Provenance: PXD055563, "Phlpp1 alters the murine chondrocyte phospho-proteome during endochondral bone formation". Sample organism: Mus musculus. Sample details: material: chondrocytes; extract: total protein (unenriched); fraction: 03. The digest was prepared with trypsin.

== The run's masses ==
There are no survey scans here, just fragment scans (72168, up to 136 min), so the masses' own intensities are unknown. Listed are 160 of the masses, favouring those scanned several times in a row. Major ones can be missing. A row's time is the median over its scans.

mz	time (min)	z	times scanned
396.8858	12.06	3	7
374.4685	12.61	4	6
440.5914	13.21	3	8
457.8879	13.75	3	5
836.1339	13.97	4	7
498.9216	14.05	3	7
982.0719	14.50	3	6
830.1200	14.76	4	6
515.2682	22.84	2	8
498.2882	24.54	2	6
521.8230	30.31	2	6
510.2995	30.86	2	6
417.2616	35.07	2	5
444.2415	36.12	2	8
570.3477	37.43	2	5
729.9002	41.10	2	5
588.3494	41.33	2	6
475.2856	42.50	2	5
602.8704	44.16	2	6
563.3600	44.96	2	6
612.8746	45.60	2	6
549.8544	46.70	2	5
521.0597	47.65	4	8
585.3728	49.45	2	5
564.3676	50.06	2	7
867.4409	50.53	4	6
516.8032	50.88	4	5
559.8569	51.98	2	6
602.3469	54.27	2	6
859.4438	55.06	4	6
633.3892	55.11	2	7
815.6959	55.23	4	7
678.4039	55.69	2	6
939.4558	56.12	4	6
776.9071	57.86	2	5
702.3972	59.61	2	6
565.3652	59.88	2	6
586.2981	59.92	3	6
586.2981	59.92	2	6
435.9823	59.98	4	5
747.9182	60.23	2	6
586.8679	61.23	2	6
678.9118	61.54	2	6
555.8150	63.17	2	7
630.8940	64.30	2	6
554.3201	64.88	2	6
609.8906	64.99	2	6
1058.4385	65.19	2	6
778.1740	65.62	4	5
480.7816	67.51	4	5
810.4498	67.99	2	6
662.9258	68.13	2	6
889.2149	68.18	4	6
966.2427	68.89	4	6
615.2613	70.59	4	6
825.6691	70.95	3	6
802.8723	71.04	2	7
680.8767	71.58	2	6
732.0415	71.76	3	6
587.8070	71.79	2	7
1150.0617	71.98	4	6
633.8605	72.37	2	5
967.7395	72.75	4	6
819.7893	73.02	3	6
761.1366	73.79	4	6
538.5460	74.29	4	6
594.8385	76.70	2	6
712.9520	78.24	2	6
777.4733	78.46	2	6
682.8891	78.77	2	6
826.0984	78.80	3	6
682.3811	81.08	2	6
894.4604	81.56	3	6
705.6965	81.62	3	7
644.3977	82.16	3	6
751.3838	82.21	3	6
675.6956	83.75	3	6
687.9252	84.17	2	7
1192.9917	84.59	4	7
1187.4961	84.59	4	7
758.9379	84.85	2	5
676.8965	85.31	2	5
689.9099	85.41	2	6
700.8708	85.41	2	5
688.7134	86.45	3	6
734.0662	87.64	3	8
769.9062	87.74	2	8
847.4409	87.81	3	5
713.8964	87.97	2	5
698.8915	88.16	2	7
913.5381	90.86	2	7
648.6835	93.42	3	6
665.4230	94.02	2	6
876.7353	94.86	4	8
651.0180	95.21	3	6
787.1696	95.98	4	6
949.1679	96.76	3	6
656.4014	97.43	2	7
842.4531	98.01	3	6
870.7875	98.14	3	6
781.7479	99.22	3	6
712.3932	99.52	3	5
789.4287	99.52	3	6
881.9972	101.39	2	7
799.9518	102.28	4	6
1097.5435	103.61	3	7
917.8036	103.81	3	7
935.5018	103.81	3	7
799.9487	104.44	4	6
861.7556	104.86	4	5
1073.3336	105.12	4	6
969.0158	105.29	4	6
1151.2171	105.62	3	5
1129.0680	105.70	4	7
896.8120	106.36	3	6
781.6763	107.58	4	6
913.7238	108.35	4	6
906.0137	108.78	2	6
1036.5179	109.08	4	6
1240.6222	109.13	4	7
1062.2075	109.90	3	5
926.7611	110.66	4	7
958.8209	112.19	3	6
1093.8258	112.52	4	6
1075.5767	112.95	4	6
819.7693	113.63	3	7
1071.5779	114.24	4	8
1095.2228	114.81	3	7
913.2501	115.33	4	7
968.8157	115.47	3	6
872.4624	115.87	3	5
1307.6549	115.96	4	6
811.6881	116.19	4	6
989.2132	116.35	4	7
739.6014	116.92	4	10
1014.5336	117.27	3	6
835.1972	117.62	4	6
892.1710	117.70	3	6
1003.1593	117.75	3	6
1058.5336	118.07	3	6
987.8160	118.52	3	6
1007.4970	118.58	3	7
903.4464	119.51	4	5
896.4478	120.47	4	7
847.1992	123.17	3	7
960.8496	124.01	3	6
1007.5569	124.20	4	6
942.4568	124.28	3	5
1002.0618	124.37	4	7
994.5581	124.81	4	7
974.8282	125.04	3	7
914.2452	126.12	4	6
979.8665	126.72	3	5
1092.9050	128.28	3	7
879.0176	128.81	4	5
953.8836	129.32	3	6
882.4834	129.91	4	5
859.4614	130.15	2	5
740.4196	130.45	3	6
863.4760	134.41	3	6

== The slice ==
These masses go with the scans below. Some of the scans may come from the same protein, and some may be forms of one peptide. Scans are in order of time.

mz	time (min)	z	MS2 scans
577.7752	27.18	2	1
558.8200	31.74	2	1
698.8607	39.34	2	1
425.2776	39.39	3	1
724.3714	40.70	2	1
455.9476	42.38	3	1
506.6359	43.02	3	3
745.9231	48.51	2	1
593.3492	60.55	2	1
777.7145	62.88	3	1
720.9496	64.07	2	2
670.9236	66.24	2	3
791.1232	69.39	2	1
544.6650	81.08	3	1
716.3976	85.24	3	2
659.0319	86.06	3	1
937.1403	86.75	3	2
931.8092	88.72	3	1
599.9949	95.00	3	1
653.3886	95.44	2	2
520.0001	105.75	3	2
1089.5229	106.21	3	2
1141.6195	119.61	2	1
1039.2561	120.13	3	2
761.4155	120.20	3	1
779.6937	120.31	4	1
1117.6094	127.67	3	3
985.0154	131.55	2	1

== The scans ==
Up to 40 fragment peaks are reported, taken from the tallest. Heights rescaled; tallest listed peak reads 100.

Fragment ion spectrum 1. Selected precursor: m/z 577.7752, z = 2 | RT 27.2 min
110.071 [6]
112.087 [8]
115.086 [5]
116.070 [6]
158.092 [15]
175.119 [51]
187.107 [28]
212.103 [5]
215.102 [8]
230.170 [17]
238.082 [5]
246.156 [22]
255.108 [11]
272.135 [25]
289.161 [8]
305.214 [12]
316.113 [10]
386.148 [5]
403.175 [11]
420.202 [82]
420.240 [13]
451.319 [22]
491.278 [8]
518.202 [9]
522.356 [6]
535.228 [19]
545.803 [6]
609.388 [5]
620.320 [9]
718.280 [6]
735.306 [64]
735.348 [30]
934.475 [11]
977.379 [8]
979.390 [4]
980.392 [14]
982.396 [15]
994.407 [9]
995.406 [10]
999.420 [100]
Peaks accounted for: y1 (175.12) | y2 (289.16) | y3 (420.20) | y4 (535.23) | y6 (735.31) | b1 (420.24) | b2 (491.28) | b3 (620.32) | b4 (735.35) | y1-NH3 (158.09) | y2-NH3 (272.14) | y3-NH3 (403.18) | y4-NH3 (518.20) | y6-NH3 (718.28) | internal AED (316.11) | immonium R-NH3 (112.09) | cleaved tag (305.21)
Sequences that fit:
- (tmtpro)-DAEDMNR - 0.99
Source protein: Laminin subunit alpha-4 (Lama4, P97927)

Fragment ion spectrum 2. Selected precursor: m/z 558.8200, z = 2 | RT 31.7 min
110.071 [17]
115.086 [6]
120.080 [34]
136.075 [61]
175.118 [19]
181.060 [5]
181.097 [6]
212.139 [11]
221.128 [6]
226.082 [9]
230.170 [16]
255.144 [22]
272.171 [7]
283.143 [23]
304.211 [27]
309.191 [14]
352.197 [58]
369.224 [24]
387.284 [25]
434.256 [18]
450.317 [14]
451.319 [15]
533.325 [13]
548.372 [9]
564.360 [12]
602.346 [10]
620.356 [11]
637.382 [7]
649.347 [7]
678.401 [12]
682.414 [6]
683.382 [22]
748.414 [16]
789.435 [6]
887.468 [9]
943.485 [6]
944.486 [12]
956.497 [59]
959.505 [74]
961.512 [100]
Peaks accounted for: y1 (175.12) | y2 (272.17) | y3 (369.22) | y6 (683.38) | b1 (434.26) | b2 (533.33) | b3 (620.36) | b4 (748.41) | y2-NH3 (255.14) | y3-NH3 (352.20) | b3-H2O (602.35)
Sequences that fit:
- (tmtpro)-EVSQPPR - 0.99
Source protein: Ectopic P granules protein 5 homolog (Epg5, Q80TA9)

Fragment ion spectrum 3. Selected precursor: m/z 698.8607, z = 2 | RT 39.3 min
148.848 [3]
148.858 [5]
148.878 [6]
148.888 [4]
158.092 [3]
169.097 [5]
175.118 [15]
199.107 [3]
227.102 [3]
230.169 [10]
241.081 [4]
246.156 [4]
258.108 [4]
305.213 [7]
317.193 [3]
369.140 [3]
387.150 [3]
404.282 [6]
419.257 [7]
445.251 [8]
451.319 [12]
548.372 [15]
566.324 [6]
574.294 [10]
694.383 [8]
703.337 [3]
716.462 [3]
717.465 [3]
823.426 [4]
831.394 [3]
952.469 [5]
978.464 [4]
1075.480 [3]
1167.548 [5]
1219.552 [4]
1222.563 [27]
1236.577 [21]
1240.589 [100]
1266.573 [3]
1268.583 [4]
Peaks accounted for: y1 (175.12) | y2 (246.16) | y3 (317.19) | y4 (445.25) | y5 (574.29) | y6 (703.34) | y7 (831.39) | y8 (978.46) | b1 (419.26) | b2 (566.32) | b3 (694.38) | b4 (823.43) | b5 (952.47) | y1-NH3 (158.09) | internal QEE-H2O (369.14) | internal QEE (387.15) | cleaved tag (305.21)
Sequences that fit:
- (tmtpro)-NFQEEQAAR - 0.99
Source protein: Ras and Rab interactor 2 (Rin2, Q9D684)

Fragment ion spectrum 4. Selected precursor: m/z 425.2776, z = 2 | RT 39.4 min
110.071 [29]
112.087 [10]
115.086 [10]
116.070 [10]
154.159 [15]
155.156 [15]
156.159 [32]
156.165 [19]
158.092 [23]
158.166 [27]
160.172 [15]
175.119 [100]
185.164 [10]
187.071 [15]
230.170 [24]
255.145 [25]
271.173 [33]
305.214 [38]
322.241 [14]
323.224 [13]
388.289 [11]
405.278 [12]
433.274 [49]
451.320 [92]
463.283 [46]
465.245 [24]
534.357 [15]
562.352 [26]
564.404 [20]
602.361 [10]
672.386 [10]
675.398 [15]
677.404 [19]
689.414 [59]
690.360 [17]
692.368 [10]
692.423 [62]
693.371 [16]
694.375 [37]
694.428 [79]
Peaks accounted for: no ion series assigned
Sequences that fit: no reliable match

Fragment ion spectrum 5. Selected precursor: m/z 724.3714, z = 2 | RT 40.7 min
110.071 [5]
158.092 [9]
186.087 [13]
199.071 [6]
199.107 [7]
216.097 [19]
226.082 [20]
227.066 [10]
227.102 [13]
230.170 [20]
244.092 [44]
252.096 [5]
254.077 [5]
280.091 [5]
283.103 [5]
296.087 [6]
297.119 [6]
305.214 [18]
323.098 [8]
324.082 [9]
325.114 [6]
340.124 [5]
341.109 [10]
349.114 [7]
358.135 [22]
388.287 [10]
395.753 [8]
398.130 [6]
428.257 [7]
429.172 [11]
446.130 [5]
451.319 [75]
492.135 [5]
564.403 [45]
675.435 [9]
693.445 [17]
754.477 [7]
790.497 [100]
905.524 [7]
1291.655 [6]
Peaks accounted for: y1 (451.32) | y2 (564.40) | y3 (693.45) | y4 (790.50) | y5 (905.52) | b2 (244.09) | b3 (358.14) | b4 (429.17) | y3-H2O (675.44) | b2-H2O (226.08) | b2-NH3 (227.07) | b3-H2O (340.12) | b3-NH3 (341.11) | a2 (216.10) | internal NA-CO (158.09) | internal NA (186.09) | internal PE-CO (199.11) | internal PE (227.10) | cleaved tag (305.21)
Sequences that fit:
- NENANDPELK(tmtpro) - 0.99
Source protein: DnaJ homolog subfamily C member 10 (Dnajc10, Q9DC23)

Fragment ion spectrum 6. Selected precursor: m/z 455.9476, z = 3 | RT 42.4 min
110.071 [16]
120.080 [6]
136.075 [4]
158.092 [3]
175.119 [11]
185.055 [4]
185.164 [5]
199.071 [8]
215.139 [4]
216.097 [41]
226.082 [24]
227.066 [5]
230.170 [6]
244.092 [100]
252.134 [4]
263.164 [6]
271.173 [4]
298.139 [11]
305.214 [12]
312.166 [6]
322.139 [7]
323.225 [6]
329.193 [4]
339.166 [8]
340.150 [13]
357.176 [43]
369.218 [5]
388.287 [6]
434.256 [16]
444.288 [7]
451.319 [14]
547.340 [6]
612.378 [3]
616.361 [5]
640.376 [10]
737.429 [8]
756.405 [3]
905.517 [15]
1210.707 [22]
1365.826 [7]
Peaks accounted for: y1 (175.12) | y3 (329.19) | y6 (640.38) | y7 (737.43) | y7²⁺ (369.22) | y9 (905.52) | y1-NH3 (158.09) | y3-NH3 (312.17) | b2-NH3²⁺ (271.17) | b3-NH3 (612.38) | precursor (1365.83) | cleaved tag (305.21)
Sequences that fit:
- (tmtpro)-RPAPPLTPGR - 0.99
Source protein: DNA-directed RNA polymerase III subunit RPC4 (Polr3d, Q91WD1)

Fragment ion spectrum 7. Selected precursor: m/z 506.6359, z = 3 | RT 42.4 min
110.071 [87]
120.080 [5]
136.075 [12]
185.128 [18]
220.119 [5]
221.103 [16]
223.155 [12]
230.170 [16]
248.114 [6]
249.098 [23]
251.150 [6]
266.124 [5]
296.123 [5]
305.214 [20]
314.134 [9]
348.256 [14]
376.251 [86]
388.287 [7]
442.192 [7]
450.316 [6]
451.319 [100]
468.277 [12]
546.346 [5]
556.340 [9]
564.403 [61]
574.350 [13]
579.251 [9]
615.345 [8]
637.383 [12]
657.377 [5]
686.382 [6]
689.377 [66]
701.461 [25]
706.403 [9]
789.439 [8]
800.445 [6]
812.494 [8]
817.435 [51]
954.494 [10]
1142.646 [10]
Peaks accounted for: y1 (451.32) | y2 (564.40) | y3 (701.46) | y7 (1142.65) | b1 (376.25) | b3 (574.35) | b4 (689.38) | b5 (817.44) | b6 (954.49) | y4-NH3 (812.49) | b3-H2O (556.34) | a1 (348.26) | a5 (789.44) | internal HI-CO (223.16) | internal HI (251.15) | internal QH (266.12) | internal PTD-H2O (296.12) | internal PTD (314.13) | internal PTDQ (442.19) | internal PTDQH (579.25) | immonium H (110.07) | cleaved tag (305.21)
Sequences that fit:
- (tmtpro)-APTDQHIK(tmtpro) - 0.99
Source protein: Collagen alpha-1(IX) chain (Col9a1, Q05722)

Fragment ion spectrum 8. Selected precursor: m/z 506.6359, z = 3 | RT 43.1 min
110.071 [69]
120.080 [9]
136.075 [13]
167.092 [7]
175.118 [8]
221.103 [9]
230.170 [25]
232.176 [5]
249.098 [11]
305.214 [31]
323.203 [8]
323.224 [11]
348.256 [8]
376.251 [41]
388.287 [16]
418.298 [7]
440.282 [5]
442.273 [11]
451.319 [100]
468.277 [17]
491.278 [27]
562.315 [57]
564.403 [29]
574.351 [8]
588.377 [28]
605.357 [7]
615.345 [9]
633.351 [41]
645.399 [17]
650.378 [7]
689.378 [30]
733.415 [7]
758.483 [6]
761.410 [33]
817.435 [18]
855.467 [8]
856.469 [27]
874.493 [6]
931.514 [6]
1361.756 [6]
Same precursor as scan 7. Shared peaks include that scan's b1, b3, b4, b5, y1 and y2.
Peaks accounted for: y1 (451.32) | y2 (564.40) | b1 (376.25) | b3 (574.35) | b4 (689.38) | b5 (817.44) | a1 (348.26) | immonium H (110.07) | cleaved tag (305.21)
Sequences that fit:
- (tmtpro)-APTDQHIK(tmtpro) - 0.99
Source protein: Collagen alpha-1(IX) chain (Col9a1, Q05722)

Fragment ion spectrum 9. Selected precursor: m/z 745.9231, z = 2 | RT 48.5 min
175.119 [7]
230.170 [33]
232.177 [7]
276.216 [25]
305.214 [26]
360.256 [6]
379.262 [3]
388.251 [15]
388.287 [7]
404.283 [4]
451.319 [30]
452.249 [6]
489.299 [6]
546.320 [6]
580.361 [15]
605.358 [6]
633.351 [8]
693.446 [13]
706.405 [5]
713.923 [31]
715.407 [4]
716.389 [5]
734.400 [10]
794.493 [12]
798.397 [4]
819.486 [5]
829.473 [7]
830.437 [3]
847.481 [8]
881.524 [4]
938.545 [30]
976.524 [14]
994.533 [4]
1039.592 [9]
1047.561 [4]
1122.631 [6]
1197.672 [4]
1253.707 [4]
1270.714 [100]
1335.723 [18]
Peaks accounted for: y1 (451.32) | y2 (580.36) | y3 (693.45) | y4 (794.49) | y5 (881.52) | y6 (938.55) | y7 (1039.59) | b1 (452.25) | b5 (798.40) | b2-CH4SO (489.30) | b3-CH4SO (546.32) | b4-CH4SO (633.35) | b5-CH4SO (734.40) | b6-CH4SO (847.48) | b7-CH4SO (976.52) | precursor-CH4SO²⁺ (713.92) | cleaved tag (305.21)
Sequences that fit:
- (tmtpro)-M(ox)TGSTLEK(tmtpro) - 0.99
Source protein: Collagen alpha-1(IX) chain (Col9a1, Q05722)

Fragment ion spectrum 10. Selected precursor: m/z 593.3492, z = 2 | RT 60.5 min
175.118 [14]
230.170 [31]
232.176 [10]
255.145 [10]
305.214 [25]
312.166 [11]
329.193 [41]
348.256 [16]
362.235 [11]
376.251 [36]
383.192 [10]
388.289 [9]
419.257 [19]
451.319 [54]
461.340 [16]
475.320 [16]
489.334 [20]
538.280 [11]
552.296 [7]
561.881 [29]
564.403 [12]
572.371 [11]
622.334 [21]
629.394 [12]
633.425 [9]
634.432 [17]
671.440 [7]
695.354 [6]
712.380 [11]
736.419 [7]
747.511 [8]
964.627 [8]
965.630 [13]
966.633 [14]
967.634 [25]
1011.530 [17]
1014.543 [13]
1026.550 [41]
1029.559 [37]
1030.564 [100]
Peaks accounted for: y1 (175.12) | y3 (329.19) | b1 (362.24) | b2 (475.32) | b3 (572.37) | b4 (629.39) | y2-NH3 (255.15) | y3-NH3 (312.17) | cleaved tag (305.21)
Sequences that fit:
- (tmtpro)-GLPGVEGPR - 0.75
Source protein: Collagen alpha-1(IX) chain (Col9a1, Q05722), if the peptide is right

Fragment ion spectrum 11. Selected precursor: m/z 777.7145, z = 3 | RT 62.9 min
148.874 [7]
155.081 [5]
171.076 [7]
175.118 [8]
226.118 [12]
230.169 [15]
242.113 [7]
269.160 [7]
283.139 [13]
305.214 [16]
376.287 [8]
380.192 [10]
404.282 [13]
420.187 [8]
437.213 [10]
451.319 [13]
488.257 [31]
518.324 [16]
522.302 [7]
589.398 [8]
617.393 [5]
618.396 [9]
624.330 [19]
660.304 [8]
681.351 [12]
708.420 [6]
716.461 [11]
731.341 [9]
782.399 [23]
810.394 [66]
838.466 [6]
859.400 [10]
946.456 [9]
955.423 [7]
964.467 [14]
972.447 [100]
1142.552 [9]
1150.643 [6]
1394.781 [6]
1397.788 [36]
Peaks accounted for: y1 (175.12) | y4 (488.26) | y6 (660.30) | y7 (731.34) | y9 (859.40) | y10 (972.45) | y12 (1142.55) | b3 (624.33) | b4 (681.35) | b5 (810.39) | b7 (964.47) | y10-NH3 (955.42) | b7-H2O (946.46) | a5 (782.40) | internal PG (155.08) | internal P(ox)G (171.08) | internal PQ (226.12) | internal P(ox)GA (242.11) | internal GPQ (283.14) | internal PGPQ (380.19) | internal PGPQG (437.21) | cleaved tag (305.21)
Sequences that fit:
- (tmtpro)-GFDGEPGPQGIP(ox)GAAGDQGQR - 0.90
Source protein: Collagen alpha-1(IX) chain (Col9a1, Q05722)

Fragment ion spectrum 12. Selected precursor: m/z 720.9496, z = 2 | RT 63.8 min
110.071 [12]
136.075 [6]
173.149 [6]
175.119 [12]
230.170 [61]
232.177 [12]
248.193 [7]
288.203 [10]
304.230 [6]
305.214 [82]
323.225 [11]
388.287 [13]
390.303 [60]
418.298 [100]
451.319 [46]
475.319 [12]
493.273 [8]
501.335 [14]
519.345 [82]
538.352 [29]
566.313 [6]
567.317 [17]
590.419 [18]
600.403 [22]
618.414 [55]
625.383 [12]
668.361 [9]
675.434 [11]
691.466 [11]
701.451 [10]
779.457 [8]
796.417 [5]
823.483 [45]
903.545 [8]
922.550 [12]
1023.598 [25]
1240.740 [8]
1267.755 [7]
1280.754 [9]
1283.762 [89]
Peaks accounted for: y1 (451.32) | y2 (538.35) | y3 (625.38) | y5 (823.48) | y6 (922.55) | y7 (1023.60) | b1 (418.30) | b2 (519.35) | b3 (618.41) | b6 (903.55) | b2-H2O (501.34) | b3-H2O (600.40) | b4-H2O (701.45) | a1 (390.30) | a3 (590.42) | cleaved tag (305.21)
Sequences that fit:
- (tmtpro)-ITVTPSSK(tmtpro) - 0.99
Source protein: BOS complex subunit NOMO1 (Nomo1, Q6GQT9)

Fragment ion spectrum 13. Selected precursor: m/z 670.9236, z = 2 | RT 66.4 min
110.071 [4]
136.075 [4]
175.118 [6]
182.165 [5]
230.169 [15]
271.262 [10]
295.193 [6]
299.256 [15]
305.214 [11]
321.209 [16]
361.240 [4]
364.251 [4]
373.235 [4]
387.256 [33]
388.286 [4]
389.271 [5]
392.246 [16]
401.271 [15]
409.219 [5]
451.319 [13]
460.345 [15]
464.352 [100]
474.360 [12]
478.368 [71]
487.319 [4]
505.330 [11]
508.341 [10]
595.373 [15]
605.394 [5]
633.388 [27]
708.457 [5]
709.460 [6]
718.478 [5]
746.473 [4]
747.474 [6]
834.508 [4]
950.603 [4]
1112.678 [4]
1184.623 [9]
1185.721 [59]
Peaks accounted for: y1 (451.32) | y2 (508.34) | y3 (595.37) | y4 (708.46) | b1 (392.25) | b2 (505.33) | b3 (633.39) | b4 (746.47) | b2-H2O (487.32) | a1 (364.25) | a3 (605.39) | a4 (718.48) | cleaved tag (305.21)
Sequences that fit:
- (tmtpro)-SLQLSGK(tmtpro) - 0.99
Source protein: BOS complex subunit NOMO1 (Nomo1, Q6GQT9)

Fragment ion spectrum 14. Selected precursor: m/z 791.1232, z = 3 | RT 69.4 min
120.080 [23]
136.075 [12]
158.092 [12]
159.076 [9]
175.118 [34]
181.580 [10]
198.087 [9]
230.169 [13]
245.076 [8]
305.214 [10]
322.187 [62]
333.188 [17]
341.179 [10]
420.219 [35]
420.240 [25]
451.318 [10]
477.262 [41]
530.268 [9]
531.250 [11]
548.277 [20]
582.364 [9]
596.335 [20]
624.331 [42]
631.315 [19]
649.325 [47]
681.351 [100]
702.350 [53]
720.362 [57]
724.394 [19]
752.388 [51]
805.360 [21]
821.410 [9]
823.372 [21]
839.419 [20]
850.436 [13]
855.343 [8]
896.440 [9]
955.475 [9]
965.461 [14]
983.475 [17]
Peaks accounted for: y1 (451.32) | cleaved tag (305.21)
Sequences that fit:
- (tmtpro)-K(tmtpro)PEPSTLEISDDK(tmtpro) - 0.40
- (tmtpro)-K(tmtpro)EPQRC(cam)TLLVSQFR with an M+1 precursor - 0.15
The fragments do not clearly separate these candidates.
Source protein: OTU domain-containing protein 4 (Otud4, B2RRE7), if the peptide is right

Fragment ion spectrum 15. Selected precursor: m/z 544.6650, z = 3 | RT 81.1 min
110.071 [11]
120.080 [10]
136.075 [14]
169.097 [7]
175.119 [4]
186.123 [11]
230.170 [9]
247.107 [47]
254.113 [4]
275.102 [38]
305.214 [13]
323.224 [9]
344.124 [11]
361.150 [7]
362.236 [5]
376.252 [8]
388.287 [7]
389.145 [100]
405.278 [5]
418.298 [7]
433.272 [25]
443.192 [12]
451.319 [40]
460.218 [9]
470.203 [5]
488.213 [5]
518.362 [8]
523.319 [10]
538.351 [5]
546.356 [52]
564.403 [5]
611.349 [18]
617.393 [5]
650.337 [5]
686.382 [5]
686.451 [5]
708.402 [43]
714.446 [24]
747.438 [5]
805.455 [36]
Peaks accounted for: y1 (451.32) | y2 (611.35) | y3 (708.40) | y4 (805.46) | b1 (362.24) | b2 (433.27) | b3 (546.36) | b5 (714.45) | a2 (405.28) | a3 (518.36) | a5 (686.45) | cleaved tag (305.21)
Sequences that fit:
- (tmtpro)-GAIPALPPC(cam)K(tmtpro) - 0.99
Source protein: Mitochondrial-processing peptidase subunit beta (Pmpcb, Q9CXT8)

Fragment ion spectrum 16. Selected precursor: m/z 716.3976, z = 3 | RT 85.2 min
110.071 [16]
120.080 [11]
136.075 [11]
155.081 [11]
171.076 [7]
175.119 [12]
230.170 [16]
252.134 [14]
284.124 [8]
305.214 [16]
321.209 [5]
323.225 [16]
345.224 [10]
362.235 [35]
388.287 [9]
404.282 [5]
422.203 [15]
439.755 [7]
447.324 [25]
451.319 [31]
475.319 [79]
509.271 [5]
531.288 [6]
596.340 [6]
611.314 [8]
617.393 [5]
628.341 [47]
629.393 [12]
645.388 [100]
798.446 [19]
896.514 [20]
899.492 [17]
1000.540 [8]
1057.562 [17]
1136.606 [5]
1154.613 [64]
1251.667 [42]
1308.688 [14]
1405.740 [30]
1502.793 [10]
Peaks accounted for: y1 (175.12) | y3 (345.22) | y5 (531.29) | y6 (628.34) | y8 (798.45) | y9 (899.49) | y10 (1000.54) | y11 (1057.56) | y12 (1154.61) | y13 (1251.67) | y14 (1308.69) | y15 (1405.74) | y16 (1502.79) | b1 (362.24) | b2 (475.32) | b4 (645.39) | b7 (896.51) | y6-NH3 (611.31) | y12-H2O (1136.61) | a2 (447.32) | a4 (617.39) | internal GP (155.08) | internal P(ox)G (171.08) | internal GPP (252.13) | internal PGE (284.12) | internal P(ox)GPPG (422.20) | cleaved tag (305.21)
Sequences that fit:
- (tmtpro)-GIP(ox)GPPGPPGTTGLPGELGR - 0.70
Source protein: Collagen alpha-1(IX) chain (Col9a1, Q05722), if the peptide is right

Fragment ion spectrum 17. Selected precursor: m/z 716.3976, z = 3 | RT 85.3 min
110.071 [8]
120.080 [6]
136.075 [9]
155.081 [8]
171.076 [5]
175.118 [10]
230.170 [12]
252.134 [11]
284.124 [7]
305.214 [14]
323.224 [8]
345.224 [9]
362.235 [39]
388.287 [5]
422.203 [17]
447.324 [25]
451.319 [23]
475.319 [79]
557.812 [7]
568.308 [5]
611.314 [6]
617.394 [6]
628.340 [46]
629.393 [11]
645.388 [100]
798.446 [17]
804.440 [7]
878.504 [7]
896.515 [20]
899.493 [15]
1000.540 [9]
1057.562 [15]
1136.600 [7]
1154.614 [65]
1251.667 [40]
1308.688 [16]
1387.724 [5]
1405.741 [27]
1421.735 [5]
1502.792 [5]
Peaks accounted for: y1 (175.12) | y3 (345.22) | y6 (628.34) | y8 (798.45) | y9 (899.49) | y10 (1000.54) | y11 (1057.56) | y12 (1154.61) | y13 (1251.67) | y14 (1308.69) | y15 (1405.74) | y16 (1502.79) | b1 (362.24) | b2 (475.32) | b4 (645.39) | b7 (896.52) | y6-NH3 (611.31) | y12-H2O (1136.60) | y15-H2O (1387.72) | b7-H2O (878.50) | a2 (447.32) | a4 (617.39) | internal GP (155.08) | internal P(ox)G (171.08) | internal GPP (252.13) | internal PGE (284.12) | internal P(ox)GPPG (422.20) | cleaved tag (305.21)
Sequences that fit:
- (tmtpro)-GIP(ox)GPPGPPGTTGLPGELGR - 0.70
Source protein: Collagen alpha-1(IX) chain (Col9a1, Q05722), if the peptide is right

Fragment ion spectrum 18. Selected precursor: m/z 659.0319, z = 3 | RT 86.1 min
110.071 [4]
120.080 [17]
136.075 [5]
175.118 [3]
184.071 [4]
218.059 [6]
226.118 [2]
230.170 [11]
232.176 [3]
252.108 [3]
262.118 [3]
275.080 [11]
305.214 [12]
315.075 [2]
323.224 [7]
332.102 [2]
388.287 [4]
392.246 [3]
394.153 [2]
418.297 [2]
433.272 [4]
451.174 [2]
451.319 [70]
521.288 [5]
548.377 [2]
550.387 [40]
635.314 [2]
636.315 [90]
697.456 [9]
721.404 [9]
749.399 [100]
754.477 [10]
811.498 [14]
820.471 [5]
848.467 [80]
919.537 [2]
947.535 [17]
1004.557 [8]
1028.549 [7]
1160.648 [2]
Peaks accounted for: y1 (451.32) | y2 (550.39) | y3 (697.46) | y4 (754.48) | y5 (811.50) | y7 (1028.55) | b1 (392.25) | b2 (521.29) | b3 (636.32) | b4 (749.40) | b5 (848.47) | b6 (947.54) | b7 (1004.56) | a4 (721.40) | a5 (820.47) | a6 (919.54) | internal GC(cam) (218.06) | internal GGF (262.12) | internal GC(cam)G (275.08) | internal GC(cam)GG (332.10) | immonium F (120.08) | cleaved tag (305.21)
Sequences that fit:
- (tmtpro)-SEDIVVGC(cam)GGFVK(tmtpro) - 0.99
Source protein: BOS complex subunit NOMO1 (Nomo1, Q6GQT9)

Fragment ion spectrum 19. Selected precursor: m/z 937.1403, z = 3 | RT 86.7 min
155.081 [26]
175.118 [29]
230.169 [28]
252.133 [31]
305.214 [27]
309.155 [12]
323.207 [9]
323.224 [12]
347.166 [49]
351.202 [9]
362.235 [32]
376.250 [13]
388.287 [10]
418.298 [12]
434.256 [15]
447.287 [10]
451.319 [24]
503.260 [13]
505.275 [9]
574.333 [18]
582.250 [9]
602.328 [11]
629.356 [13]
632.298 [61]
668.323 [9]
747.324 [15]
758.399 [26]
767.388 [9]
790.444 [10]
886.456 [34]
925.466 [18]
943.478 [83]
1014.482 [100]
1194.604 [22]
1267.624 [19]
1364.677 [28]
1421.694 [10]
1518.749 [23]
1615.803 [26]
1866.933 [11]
Peaks accounted for: y1 (175.12) | y3 (347.17) | y6 (632.30) | y7 (747.32) | y10 (1014.48) | y13 (1267.62) | y14 (1364.68) | y15 (1421.69) | y16 (1518.75) | y17 (1615.80) | y20 (1866.93) | b1 (362.24) | b4 (629.36) | b5 (758.40) | b6 (886.46) | b7 (943.48) | b10 (1194.60) | b7-H2O (925.47) | internal GP (155.08) | internal GPP (252.13) | internal GPPG (309.16) | internal PPGV (351.20) | internal PPGPPG (503.26) | internal PGPPGV (505.28) | internal PP(ox)GEQG (582.25) | cleaved tag (305.21)
Sequences that fit:
- (tmtpro)-GPP(ox)GEQGPPGPPGPPGVPGIDGIDGDR - 0.70
Source protein: Collagen alpha-1(IX) chain (Col9a1, Q05722), if the peptide is right

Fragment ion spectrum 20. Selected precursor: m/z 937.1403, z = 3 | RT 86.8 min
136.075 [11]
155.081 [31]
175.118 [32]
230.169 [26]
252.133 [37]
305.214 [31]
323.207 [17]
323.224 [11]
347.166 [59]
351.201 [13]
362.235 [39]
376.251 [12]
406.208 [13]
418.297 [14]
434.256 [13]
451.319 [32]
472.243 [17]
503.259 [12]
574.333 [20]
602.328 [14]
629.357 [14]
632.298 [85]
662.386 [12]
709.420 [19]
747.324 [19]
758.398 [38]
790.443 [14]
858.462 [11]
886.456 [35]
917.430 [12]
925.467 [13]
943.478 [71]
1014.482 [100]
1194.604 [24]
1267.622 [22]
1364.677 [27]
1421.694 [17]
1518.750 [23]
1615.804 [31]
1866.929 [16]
Peaks accounted for: y1 (175.12) | y3 (347.17) | y6 (632.30) | y7 (747.32) | y9 (917.43) | y10 (1014.48) | y13 (1267.62) | y14 (1364.68) | y15 (1421.69) | y16 (1518.75) | y17 (1615.80) | y20 (1866.93) | b1 (362.24) | b4 (629.36) | b5 (758.40) | b6 (886.46) | b7 (943.48) | b10 (1194.60) | b7-H2O (925.47) | a6 (858.46) | internal GP (155.08) | internal GPP (252.13) | internal PPGV (351.20) | internal PGPPG (406.21) | internal PPGPPG (503.26) | cleaved tag (305.21)
Sequences that fit:
- (tmtpro)-GPP(ox)GEQGPPGPPGPPGVPGIDGIDGDR - 0.70
Source protein: Collagen alpha-1(IX) chain (Col9a1, Q05722), if the peptide is right

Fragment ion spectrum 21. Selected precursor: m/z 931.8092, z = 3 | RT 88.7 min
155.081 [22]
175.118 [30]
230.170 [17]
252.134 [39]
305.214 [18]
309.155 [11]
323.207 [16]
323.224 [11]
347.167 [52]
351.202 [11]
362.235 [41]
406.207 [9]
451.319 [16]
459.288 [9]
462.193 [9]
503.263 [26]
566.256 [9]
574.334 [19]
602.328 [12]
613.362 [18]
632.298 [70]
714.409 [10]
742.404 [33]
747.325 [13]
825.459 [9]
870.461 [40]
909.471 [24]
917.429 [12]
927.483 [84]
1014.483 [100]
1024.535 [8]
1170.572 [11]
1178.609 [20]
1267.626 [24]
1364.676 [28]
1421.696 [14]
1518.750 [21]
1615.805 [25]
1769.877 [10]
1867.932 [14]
Peaks accounted for: y1 (175.12) | y3 (347.17) | y4 (462.19) | y6 (632.30) | y7 (747.33) | y9 (917.43) | y10 (1014.48) | y12 (1170.57) | y13 (1267.63) | y14 (1364.68) | y15 (1421.70) | y16 (1518.75) | y17 (1615.81) | y19 (1769.88) | b1 (362.24) | b2 (459.29) | b4 (613.36) | b5 (742.40) | b6 (870.46) | b7 (927.48) | b8 (1024.54) | b10 (1178.61) | b7-H2O (909.47) | a5 (714.41) | internal PG (155.08) | internal PPG (252.13) | internal GPPG (309.16) | internal PPGV (351.20) | internal PGPPG (406.21) | internal PPGPPG (503.26) | internal PPGEQG (566.26) | cleaved tag (305.21)
Sequences that fit:
- (tmtpro)-GPPGEQGPPGPPGPPGVPGIDGIDGDR - 0.99
Source protein: Collagen alpha-1(IX) chain (Col9a1, Q05722)

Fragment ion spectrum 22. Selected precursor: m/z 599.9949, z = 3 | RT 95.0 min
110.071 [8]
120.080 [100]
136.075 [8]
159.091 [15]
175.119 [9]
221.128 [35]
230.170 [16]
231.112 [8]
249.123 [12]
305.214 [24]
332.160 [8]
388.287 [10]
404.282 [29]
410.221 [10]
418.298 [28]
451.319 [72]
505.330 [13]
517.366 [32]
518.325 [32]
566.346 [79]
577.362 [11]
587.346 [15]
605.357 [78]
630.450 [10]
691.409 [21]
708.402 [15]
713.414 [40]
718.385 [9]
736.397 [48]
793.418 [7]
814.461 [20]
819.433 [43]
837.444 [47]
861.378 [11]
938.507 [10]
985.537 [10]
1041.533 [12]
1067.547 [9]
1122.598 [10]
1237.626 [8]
Peaks accounted for: y1 (451.32) | y2 (566.35) | y3 (713.41) | y4 (814.46) | b1 (404.28) | b2 (518.33) | b3 (605.36) | b4 (736.40) | b5 (837.44) | b3-H2O (587.35) | b4-H2O (718.39) | b5-H2O (819.43) | b7-H2O (1067.55) | a3 (577.36) | a4 (708.40) | internal TF-CO (221.13) | internal TF-H2O (231.11) | internal TF (249.12) | immonium F (120.08) | cleaved tag (305.21)
Sequences that fit:
- (tmtpro)-VNSMTFTFDK(tmtpro) - 0.99
Source protein: BOS complex subunit NOMO1 (Nomo1, Q6GQT9)

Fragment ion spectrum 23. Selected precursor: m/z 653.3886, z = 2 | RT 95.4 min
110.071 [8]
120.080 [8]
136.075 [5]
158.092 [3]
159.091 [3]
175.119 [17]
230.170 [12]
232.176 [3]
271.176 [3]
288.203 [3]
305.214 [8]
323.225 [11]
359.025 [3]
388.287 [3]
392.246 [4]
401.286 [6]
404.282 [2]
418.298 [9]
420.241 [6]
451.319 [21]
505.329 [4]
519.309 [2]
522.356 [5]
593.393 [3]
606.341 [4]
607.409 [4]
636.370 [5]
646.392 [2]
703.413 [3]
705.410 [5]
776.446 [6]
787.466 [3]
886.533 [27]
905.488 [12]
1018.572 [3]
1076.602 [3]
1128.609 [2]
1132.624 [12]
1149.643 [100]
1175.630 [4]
Peaks accounted for: y1 (175.12) | y2 (288.20) | y3 (401.29) | y7 (787.47) | y8 (886.53) | b1 (420.24) | b2 (519.31) | b3 (606.34) | b4 (705.41) | b5 (776.45) | b6 (905.49) | b7 (1018.57) | y1-NH3 (158.09) | y2-NH3 (271.18) | a1 (392.25) | cleaved tag (305.21)
Sequences that fit:
- (tmtpro)-DVSVAELLR - 0.99
Source protein: DNA-directed RNA polymerase III subunit RPC4 (Polr3d, Q91WD1)

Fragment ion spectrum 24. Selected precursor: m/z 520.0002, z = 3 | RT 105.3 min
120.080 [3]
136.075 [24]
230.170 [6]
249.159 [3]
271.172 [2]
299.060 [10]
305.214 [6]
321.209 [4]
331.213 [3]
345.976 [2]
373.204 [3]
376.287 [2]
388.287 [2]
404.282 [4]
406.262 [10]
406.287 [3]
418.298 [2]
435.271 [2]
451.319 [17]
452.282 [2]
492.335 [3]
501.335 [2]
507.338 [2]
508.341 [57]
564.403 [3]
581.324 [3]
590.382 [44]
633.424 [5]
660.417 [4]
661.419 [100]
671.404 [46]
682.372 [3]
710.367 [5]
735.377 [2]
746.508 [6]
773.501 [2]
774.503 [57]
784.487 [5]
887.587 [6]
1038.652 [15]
Peaks accounted for: y1 (451.32) | y2 (508.34) | y3 (671.40) | y4 (784.49) | b1 (406.26) | b3 (590.38) | b4 (661.42) | b5 (774.50) | b6 (887.59) | b2-H2O (501.34) | a4 (633.42) | a5 (746.51) | immonium Y (136.08) | cleaved tag (305.21)
Sequences that fit:
- (tmtpro)-TIAALIYGK(tmtpro) - 0.99
Source protein: DnaJ homolog subfamily C member 10 (Dnajc10, Q9DC23)

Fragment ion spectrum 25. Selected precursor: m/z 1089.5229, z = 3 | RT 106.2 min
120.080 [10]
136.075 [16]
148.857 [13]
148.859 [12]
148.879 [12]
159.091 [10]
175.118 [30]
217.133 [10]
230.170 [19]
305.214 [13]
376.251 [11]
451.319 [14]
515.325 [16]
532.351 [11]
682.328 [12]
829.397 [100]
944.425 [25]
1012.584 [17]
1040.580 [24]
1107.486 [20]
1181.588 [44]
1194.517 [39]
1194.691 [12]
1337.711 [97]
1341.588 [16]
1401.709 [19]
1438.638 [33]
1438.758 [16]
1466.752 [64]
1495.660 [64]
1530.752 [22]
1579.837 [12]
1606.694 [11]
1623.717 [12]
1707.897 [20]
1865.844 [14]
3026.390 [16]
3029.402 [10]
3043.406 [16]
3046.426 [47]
Peaks accounted for: y1 (175.12) | y5 (682.33) | y6 (829.40) | y7 (944.43) | y8 (1107.49) | y9 (1194.52) | y10 (1341.59) | y11 (1438.64) | y12 (1495.66) | y13 (1623.72) | y15 (1865.84) | b1 (376.25) | b2 (532.35) | b7 (1040.58) | b10 (1401.71) | b11 (1530.75) | y13-NH3 (1606.69) | b2-NH3 (515.33) | b10-CH4SO (1337.71) | b11-CH4SO (1466.75) | b12-CH4SO (1579.84) | b13-CH4SO (1707.90) | a7 (1012.58) | immonium F (120.08) | immonium Y (136.08) | immonium W (159.09) | cleaved tag (305.21)
Sequences that fit:
- (tmtpro)-ARPPGQEM(ox)VDELQGPFSYDFSYWAR - 0.99
Source protein: BOS complex subunit NOMO1 (Nomo1, Q6GQT9)

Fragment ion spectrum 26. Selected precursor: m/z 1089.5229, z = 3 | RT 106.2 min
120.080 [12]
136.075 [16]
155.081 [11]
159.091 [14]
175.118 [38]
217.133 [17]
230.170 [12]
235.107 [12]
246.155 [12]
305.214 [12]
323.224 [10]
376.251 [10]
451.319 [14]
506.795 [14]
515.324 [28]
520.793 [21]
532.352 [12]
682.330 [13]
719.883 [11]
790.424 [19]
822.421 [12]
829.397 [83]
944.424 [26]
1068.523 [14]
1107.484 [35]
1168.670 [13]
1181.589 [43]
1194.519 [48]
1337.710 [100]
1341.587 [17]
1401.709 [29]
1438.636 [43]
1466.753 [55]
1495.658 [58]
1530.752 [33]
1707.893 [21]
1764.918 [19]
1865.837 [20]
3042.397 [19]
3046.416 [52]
The same precursor as scan 25 and at about the same time. The peaks in common include scan 25's y6, y7, y8, y9, y10, y11, y12 and y15.
Peaks accounted for: y1 (175.12) | y2 (246.16) | y5 (682.33) | y6 (829.40) | y7 (944.42) | y8 (1107.48) | y9 (1194.52) | y10 (1341.59) | y11 (1438.64) | y12 (1495.66) | y15 (1865.84) | b1 (376.25) | b2 (532.35) | b7²⁺ (520.79) | b10 (1401.71) | b11 (1530.75) | b12²⁺ (822.42) | b2-NH3 (515.32) | b10-CH4SO (1337.71) | b11-CH4SO (1466.75) | b13-CH4SO (1707.89) | b14-CH4SO (1764.92) | internal PG (155.08) | internal FS (235.11) | immonium F (120.08) | immonium Y (136.08) | immonium W (159.09) | cleaved tag (305.21)
Sequences that fit:
- (tmtpro)-ARPPGQEM(ox)VDELQGPFSYDFSYWAR - 0.99
Source protein: BOS complex subunit NOMO1 (Nomo1, Q6GQT9)

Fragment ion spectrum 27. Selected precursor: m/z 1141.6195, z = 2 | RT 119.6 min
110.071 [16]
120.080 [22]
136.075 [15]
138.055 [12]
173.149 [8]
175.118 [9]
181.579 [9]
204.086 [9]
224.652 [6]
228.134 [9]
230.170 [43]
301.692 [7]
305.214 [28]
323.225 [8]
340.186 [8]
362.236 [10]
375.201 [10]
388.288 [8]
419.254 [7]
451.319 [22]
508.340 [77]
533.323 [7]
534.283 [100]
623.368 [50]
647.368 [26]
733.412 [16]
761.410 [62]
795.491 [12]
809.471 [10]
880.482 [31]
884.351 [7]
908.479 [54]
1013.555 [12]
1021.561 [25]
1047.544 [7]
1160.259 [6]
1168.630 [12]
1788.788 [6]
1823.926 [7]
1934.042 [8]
Peaks accounted for: y1 (451.32) | y2 (508.34) | y3 (623.37) | y5 (809.47) | y7 (1013.56) | b1 (362.24) | b2 (419.25) | b3 (534.28) | b4 (647.37) | b5 (761.41) | b6 (908.48) | b7 (1021.56) | b8 (1168.63) | a5 (733.41) | a6 (880.48) | internal IN (228.13) | internal INF (375.20) | immonium F (120.08) | cleaved tag (305.21)
Sequences that fit:
- (tmtpro)-GGDINFLFTGFSVN(deam)GK(tmtpro) - 0.99
Source protein: BOS complex subunit NOMO1 (Nomo1, Q6GQT9)

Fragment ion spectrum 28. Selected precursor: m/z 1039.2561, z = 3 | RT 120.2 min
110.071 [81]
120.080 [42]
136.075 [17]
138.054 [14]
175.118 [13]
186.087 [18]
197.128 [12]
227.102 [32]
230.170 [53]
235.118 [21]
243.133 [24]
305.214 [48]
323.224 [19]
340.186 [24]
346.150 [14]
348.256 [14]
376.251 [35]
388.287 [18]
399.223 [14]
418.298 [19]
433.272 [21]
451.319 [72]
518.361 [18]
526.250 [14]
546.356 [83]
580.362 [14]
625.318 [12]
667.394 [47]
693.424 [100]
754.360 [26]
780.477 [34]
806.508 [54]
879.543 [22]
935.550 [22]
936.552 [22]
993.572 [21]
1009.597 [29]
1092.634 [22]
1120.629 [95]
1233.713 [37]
Peaks accounted for: y1 (451.32) | y2 (580.36) | y3 (667.39) | y4 (780.48) | y5 (879.54) | b1 (376.25) | b2 (433.27) | b3 (546.36) | b4 (693.42) | b5 (806.51) | b6 (935.55) | b8 (1120.63) | b9 (1233.71) | a1 (348.26) | a3 (518.36) | a8 (1092.63) | internal GQ (186.09) | internal PE (227.10) | internal HP (235.12) | internal LE (243.13) | internal PEL (340.19) | internal LEGV (399.22) | internal PELEG (526.25) | internal PELEGV (625.32) | immonium H (110.07) | immonium F (120.08) | cleaved tag (305.21) | b6 iso1 (936.55)
Sequences that fit:
- (tmtpro)-AGLFLEGQIHPELEGVEIVISEK(tmtpro) - 0.99
Source protein: BOS complex subunit NOMO1 (Nomo1, Q6GQT9)

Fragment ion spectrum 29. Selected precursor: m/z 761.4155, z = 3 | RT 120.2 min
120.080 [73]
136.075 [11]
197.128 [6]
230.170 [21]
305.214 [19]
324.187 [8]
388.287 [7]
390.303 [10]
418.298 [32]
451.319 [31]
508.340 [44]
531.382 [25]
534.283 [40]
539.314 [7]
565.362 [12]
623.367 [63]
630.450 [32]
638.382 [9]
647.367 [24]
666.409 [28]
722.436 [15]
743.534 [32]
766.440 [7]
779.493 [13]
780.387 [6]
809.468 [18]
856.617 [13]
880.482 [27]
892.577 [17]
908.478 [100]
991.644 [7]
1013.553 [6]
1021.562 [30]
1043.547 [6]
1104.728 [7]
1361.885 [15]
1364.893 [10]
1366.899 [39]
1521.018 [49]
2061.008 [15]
The same neutral mass as scan 27, in a different charge state. The peaks in common include that scan's b4, b6, b7, y1, y2, y3, y5 and y7.
Peaks accounted for: y1 (451.32) | y2 (508.34) | y3 (623.37) | y4 (722.44) | y5 (809.47) | y7 (1013.55) | b3 (534.28) | b4 (647.37) | b6 (908.48) | b7 (1021.56) | a6 (880.48) | immonium F (120.08) | cleaved tag (305.21)
Sequences that fit:
- (tmtpro)-GGDINFLFTGFSVN(deam)GK(tmtpro) - 0.99
Source protein: BOS complex subunit NOMO1 (Nomo1, Q6GQT9)

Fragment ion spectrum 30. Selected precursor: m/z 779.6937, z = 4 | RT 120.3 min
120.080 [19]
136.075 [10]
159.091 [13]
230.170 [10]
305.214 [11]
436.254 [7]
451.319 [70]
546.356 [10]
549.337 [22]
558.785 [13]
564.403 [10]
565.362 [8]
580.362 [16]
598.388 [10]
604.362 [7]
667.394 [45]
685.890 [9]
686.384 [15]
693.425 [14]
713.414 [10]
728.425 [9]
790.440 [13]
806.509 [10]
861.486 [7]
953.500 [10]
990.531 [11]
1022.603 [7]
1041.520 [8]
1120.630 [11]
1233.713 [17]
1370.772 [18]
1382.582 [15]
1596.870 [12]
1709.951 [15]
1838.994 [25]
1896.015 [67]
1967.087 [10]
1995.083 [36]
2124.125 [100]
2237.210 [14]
The same neutral mass as scan 28, in a different charge state and at about the same time. Recurring here: scan 28's b3, b4, b5, b8, b9, y1, y2 and y3.
Peaks accounted for: y1 (451.32) | y2 (580.36) | y3 (667.39) | b3 (546.36) | b4 (693.43) | b5 (806.51) | b8 (1120.63) | b9 (1233.71) | b10 (1370.77) | b10²⁺ (685.89) | b12 (1596.87) | b13 (1709.95) | b14 (1838.99) | b15 (1896.02) | b16 (1995.08) | b17 (2124.13) | b18 (2237.21) | a16 (1967.09) | immonium F (120.08) | cleaved tag (305.21)
Sequences that fit:
- (tmtpro)-AGLFLEGQIHPELEGVEIVISEK(tmtpro) - 0.99
Source protein: BOS complex subunit NOMO1 (Nomo1, Q6GQT9)

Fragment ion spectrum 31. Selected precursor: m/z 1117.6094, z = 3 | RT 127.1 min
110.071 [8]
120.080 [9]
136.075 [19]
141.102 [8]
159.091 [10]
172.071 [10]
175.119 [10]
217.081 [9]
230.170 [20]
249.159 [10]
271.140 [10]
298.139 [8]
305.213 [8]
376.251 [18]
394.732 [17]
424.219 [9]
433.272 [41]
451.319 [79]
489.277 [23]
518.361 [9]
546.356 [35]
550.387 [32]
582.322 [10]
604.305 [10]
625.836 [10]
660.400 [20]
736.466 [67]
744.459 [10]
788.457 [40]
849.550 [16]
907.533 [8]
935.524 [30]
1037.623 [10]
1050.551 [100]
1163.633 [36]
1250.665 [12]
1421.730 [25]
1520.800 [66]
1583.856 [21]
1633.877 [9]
Peaks accounted for: y1 (451.32) | y2 (550.39) | y3 (736.47) | y4 (849.55) | y6 (1037.62) | b1 (433.27) | b2 (546.36) | b3 (660.40) | b4 (788.46) | b5 (935.52) | b6 (1050.55) | b7 (1163.63) | b8 (1250.67) | b10 (1421.73) | b11 (1520.80) | b12 (1633.88) | a2 (518.36) | a5 (907.53) | internal GN (172.07) | internal SE (217.08) | internal GNV (271.14) | immonium F (120.08) | immonium Y (136.08) | immonium W (159.09) | cleaved tag (305.21)
Sequences that fit:
- (tmtpro)-QINQFDLSGNVITSSEYLSTLWVK(tmtpro) - 0.99
Source protein: BOS complex subunit NOMO1 (Nomo1, Q6GQT9)

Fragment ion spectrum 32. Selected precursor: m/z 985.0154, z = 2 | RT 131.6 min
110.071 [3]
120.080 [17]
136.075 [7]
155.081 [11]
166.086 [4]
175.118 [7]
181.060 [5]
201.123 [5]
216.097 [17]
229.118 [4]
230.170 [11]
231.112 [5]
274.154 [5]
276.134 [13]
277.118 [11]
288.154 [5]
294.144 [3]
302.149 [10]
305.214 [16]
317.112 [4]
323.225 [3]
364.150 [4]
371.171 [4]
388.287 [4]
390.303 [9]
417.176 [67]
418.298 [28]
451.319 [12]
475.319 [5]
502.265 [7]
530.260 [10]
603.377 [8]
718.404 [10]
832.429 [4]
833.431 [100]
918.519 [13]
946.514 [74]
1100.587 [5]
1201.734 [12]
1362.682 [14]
Peaks accounted for: y1 (166.09) | y2 (294.14) | b1 (418.30) | b2 (475.32) | b3 (603.38) | b4 (718.40) | b5 (833.43) | b6 (946.51) | b8 (1100.59) | b10 (1362.68) | y2-H2O (276.13) | y2-NH3 (277.12) | y3-NH3 (364.15) | a1 (390.30) | a6 (918.52) | internal PG (155.08) | internal IS (201.12) | internal SQ (216.10) | internal DL (229.12) | internal PGF (302.15) | internal PGFD (417.18) | internal PGFDL (530.26) | immonium F (120.08) | cleaved tag (305.21)
Sequences that fit:
- (tmtpro)-IGQDDLPGFDLISQF - 0.99
Source protein: Collagen alpha-1(IX) chain (Col9a1, Q05722)

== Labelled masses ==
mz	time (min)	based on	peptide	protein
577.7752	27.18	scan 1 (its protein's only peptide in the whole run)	(tmtpro)-DAEDMNR	Lama4 (rests on one peptide)
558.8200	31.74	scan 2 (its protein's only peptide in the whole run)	(tmtpro)-EVSQPPR	Epg5 (rests on one peptide)
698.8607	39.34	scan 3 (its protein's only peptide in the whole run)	(tmtpro)-NFQEEQAAR	Rin2 (rests on one peptide)
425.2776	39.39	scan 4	unknown	-
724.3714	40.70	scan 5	NENANDPELK(tmtpro)	Dnajc10
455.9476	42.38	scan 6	(tmtpro)-RPAPPLTPGR	Polr3d
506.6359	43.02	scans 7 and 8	(tmtpro)-APTDQHIK(tmtpro)	Col9a1
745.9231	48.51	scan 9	(tmtpro)-M(ox)TGSTLEK(tmtpro)	Col9a1
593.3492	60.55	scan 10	(tmtpro)-GLPGVEGPR (uncertain)	Col9a1, if the peptide is right
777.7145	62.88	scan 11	(tmtpro)-GFDGEPGPQGIP(ox)GAAGDQGQR	Col9a1
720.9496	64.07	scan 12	(tmtpro)-ITVTPSSK(tmtpro)	Nomo1
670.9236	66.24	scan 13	(tmtpro)-SLQLSGK(tmtpro)	Nomo1
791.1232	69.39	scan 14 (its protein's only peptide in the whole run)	(tmtpro)-K(tmtpro)PEPSTLEISDDK(tmtpro) (only a guess)	Otud4, if the peptide is right (rests on one peptide)
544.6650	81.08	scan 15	(tmtpro)-GAIPALPPC(cam)K(tmtpro)	Pmpcb
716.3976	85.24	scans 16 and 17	(tmtpro)-GIP(ox)GPPGPPGTTGLPGELGR (uncertain)	Col9a1, if the peptide is right
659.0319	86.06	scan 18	(tmtpro)-SEDIVVGC(cam)GGFVK(tmtpro)	Nomo1
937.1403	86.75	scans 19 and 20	(tmtpro)-GPP(ox)GEQGPPGPPGPPGVPGIDGIDGDR (uncertain)	Col9a1, if the peptide is right
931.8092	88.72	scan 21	(tmtpro)-GPPGEQGPPGPPGPPGVPGIDGIDGDR	Col9a1
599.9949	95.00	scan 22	(tmtpro)-VNSMTFTFDK(tmtpro)	Nomo1
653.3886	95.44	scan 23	(tmtpro)-DVSVAELLR	Polr3d
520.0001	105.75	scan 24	(tmtpro)-TIAALIYGK(tmtpro)	Dnajc10
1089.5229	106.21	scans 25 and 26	(tmtpro)-ARPPGQEM(ox)VDELQGPFSYDFSYWAR	Nomo1
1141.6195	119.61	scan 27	(tmtpro)-GGDINFLFTGFSVN(deam)GK(tmtpro)	Nomo1
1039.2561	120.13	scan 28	(tmtpro)-AGLFLEGQIHPELEGVEIVISEK(tmtpro)	Nomo1
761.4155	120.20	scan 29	(tmtpro)-GGDINFLFTGFSVN(deam)GK(tmtpro)	Nomo1
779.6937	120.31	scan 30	(tmtpro)-AGLFLEGQIHPELEGVEIVISEK(tmtpro)	Nomo1
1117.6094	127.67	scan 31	(tmtpro)-QINQFDLSGNVITSSEYLSTLWVK(tmtpro)	Nomo1
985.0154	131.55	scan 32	(tmtpro)-IGQDDLPGFDLISQF	Col9a1

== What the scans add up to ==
- Scans 5 and 24: 2 peptides of DnaJ homolog subfamily C member 10 (Dnajc10, Q9DC23). These scans cover residues 376-385 and 770-778 of its 793 residues.
- Scans 6 and 23: 2 peptides of DNA-directed RNA polymerase III subunit RPC4 (Polr3d, Q91WD1). These scans cover residues 30-39 and 248-256 of its 398 residues.
- Scans 7, 8, 9, 11, 21 and 32: 5 peptides of Collagen alpha-1(IX) chain (Col9a1, Q05722). These scans cover residues 49-63, 119-126, 269-295, 487-507 and 756-763 of its 921 residues. Scans 10, 16, 17, 19 and 20 may belong here too.
- Scans 12, 13, 18, 22, 25, 26, 27, 28, 29, 30 and 31: 8 peptides of BOS complex subunit NOMO1 (Nomo1, Q6GQT9). These scans cover residues 24-36, 111-126, 525-541, 726-750, 755-762, 791-813 and 1045-1068 of its 1214 residues.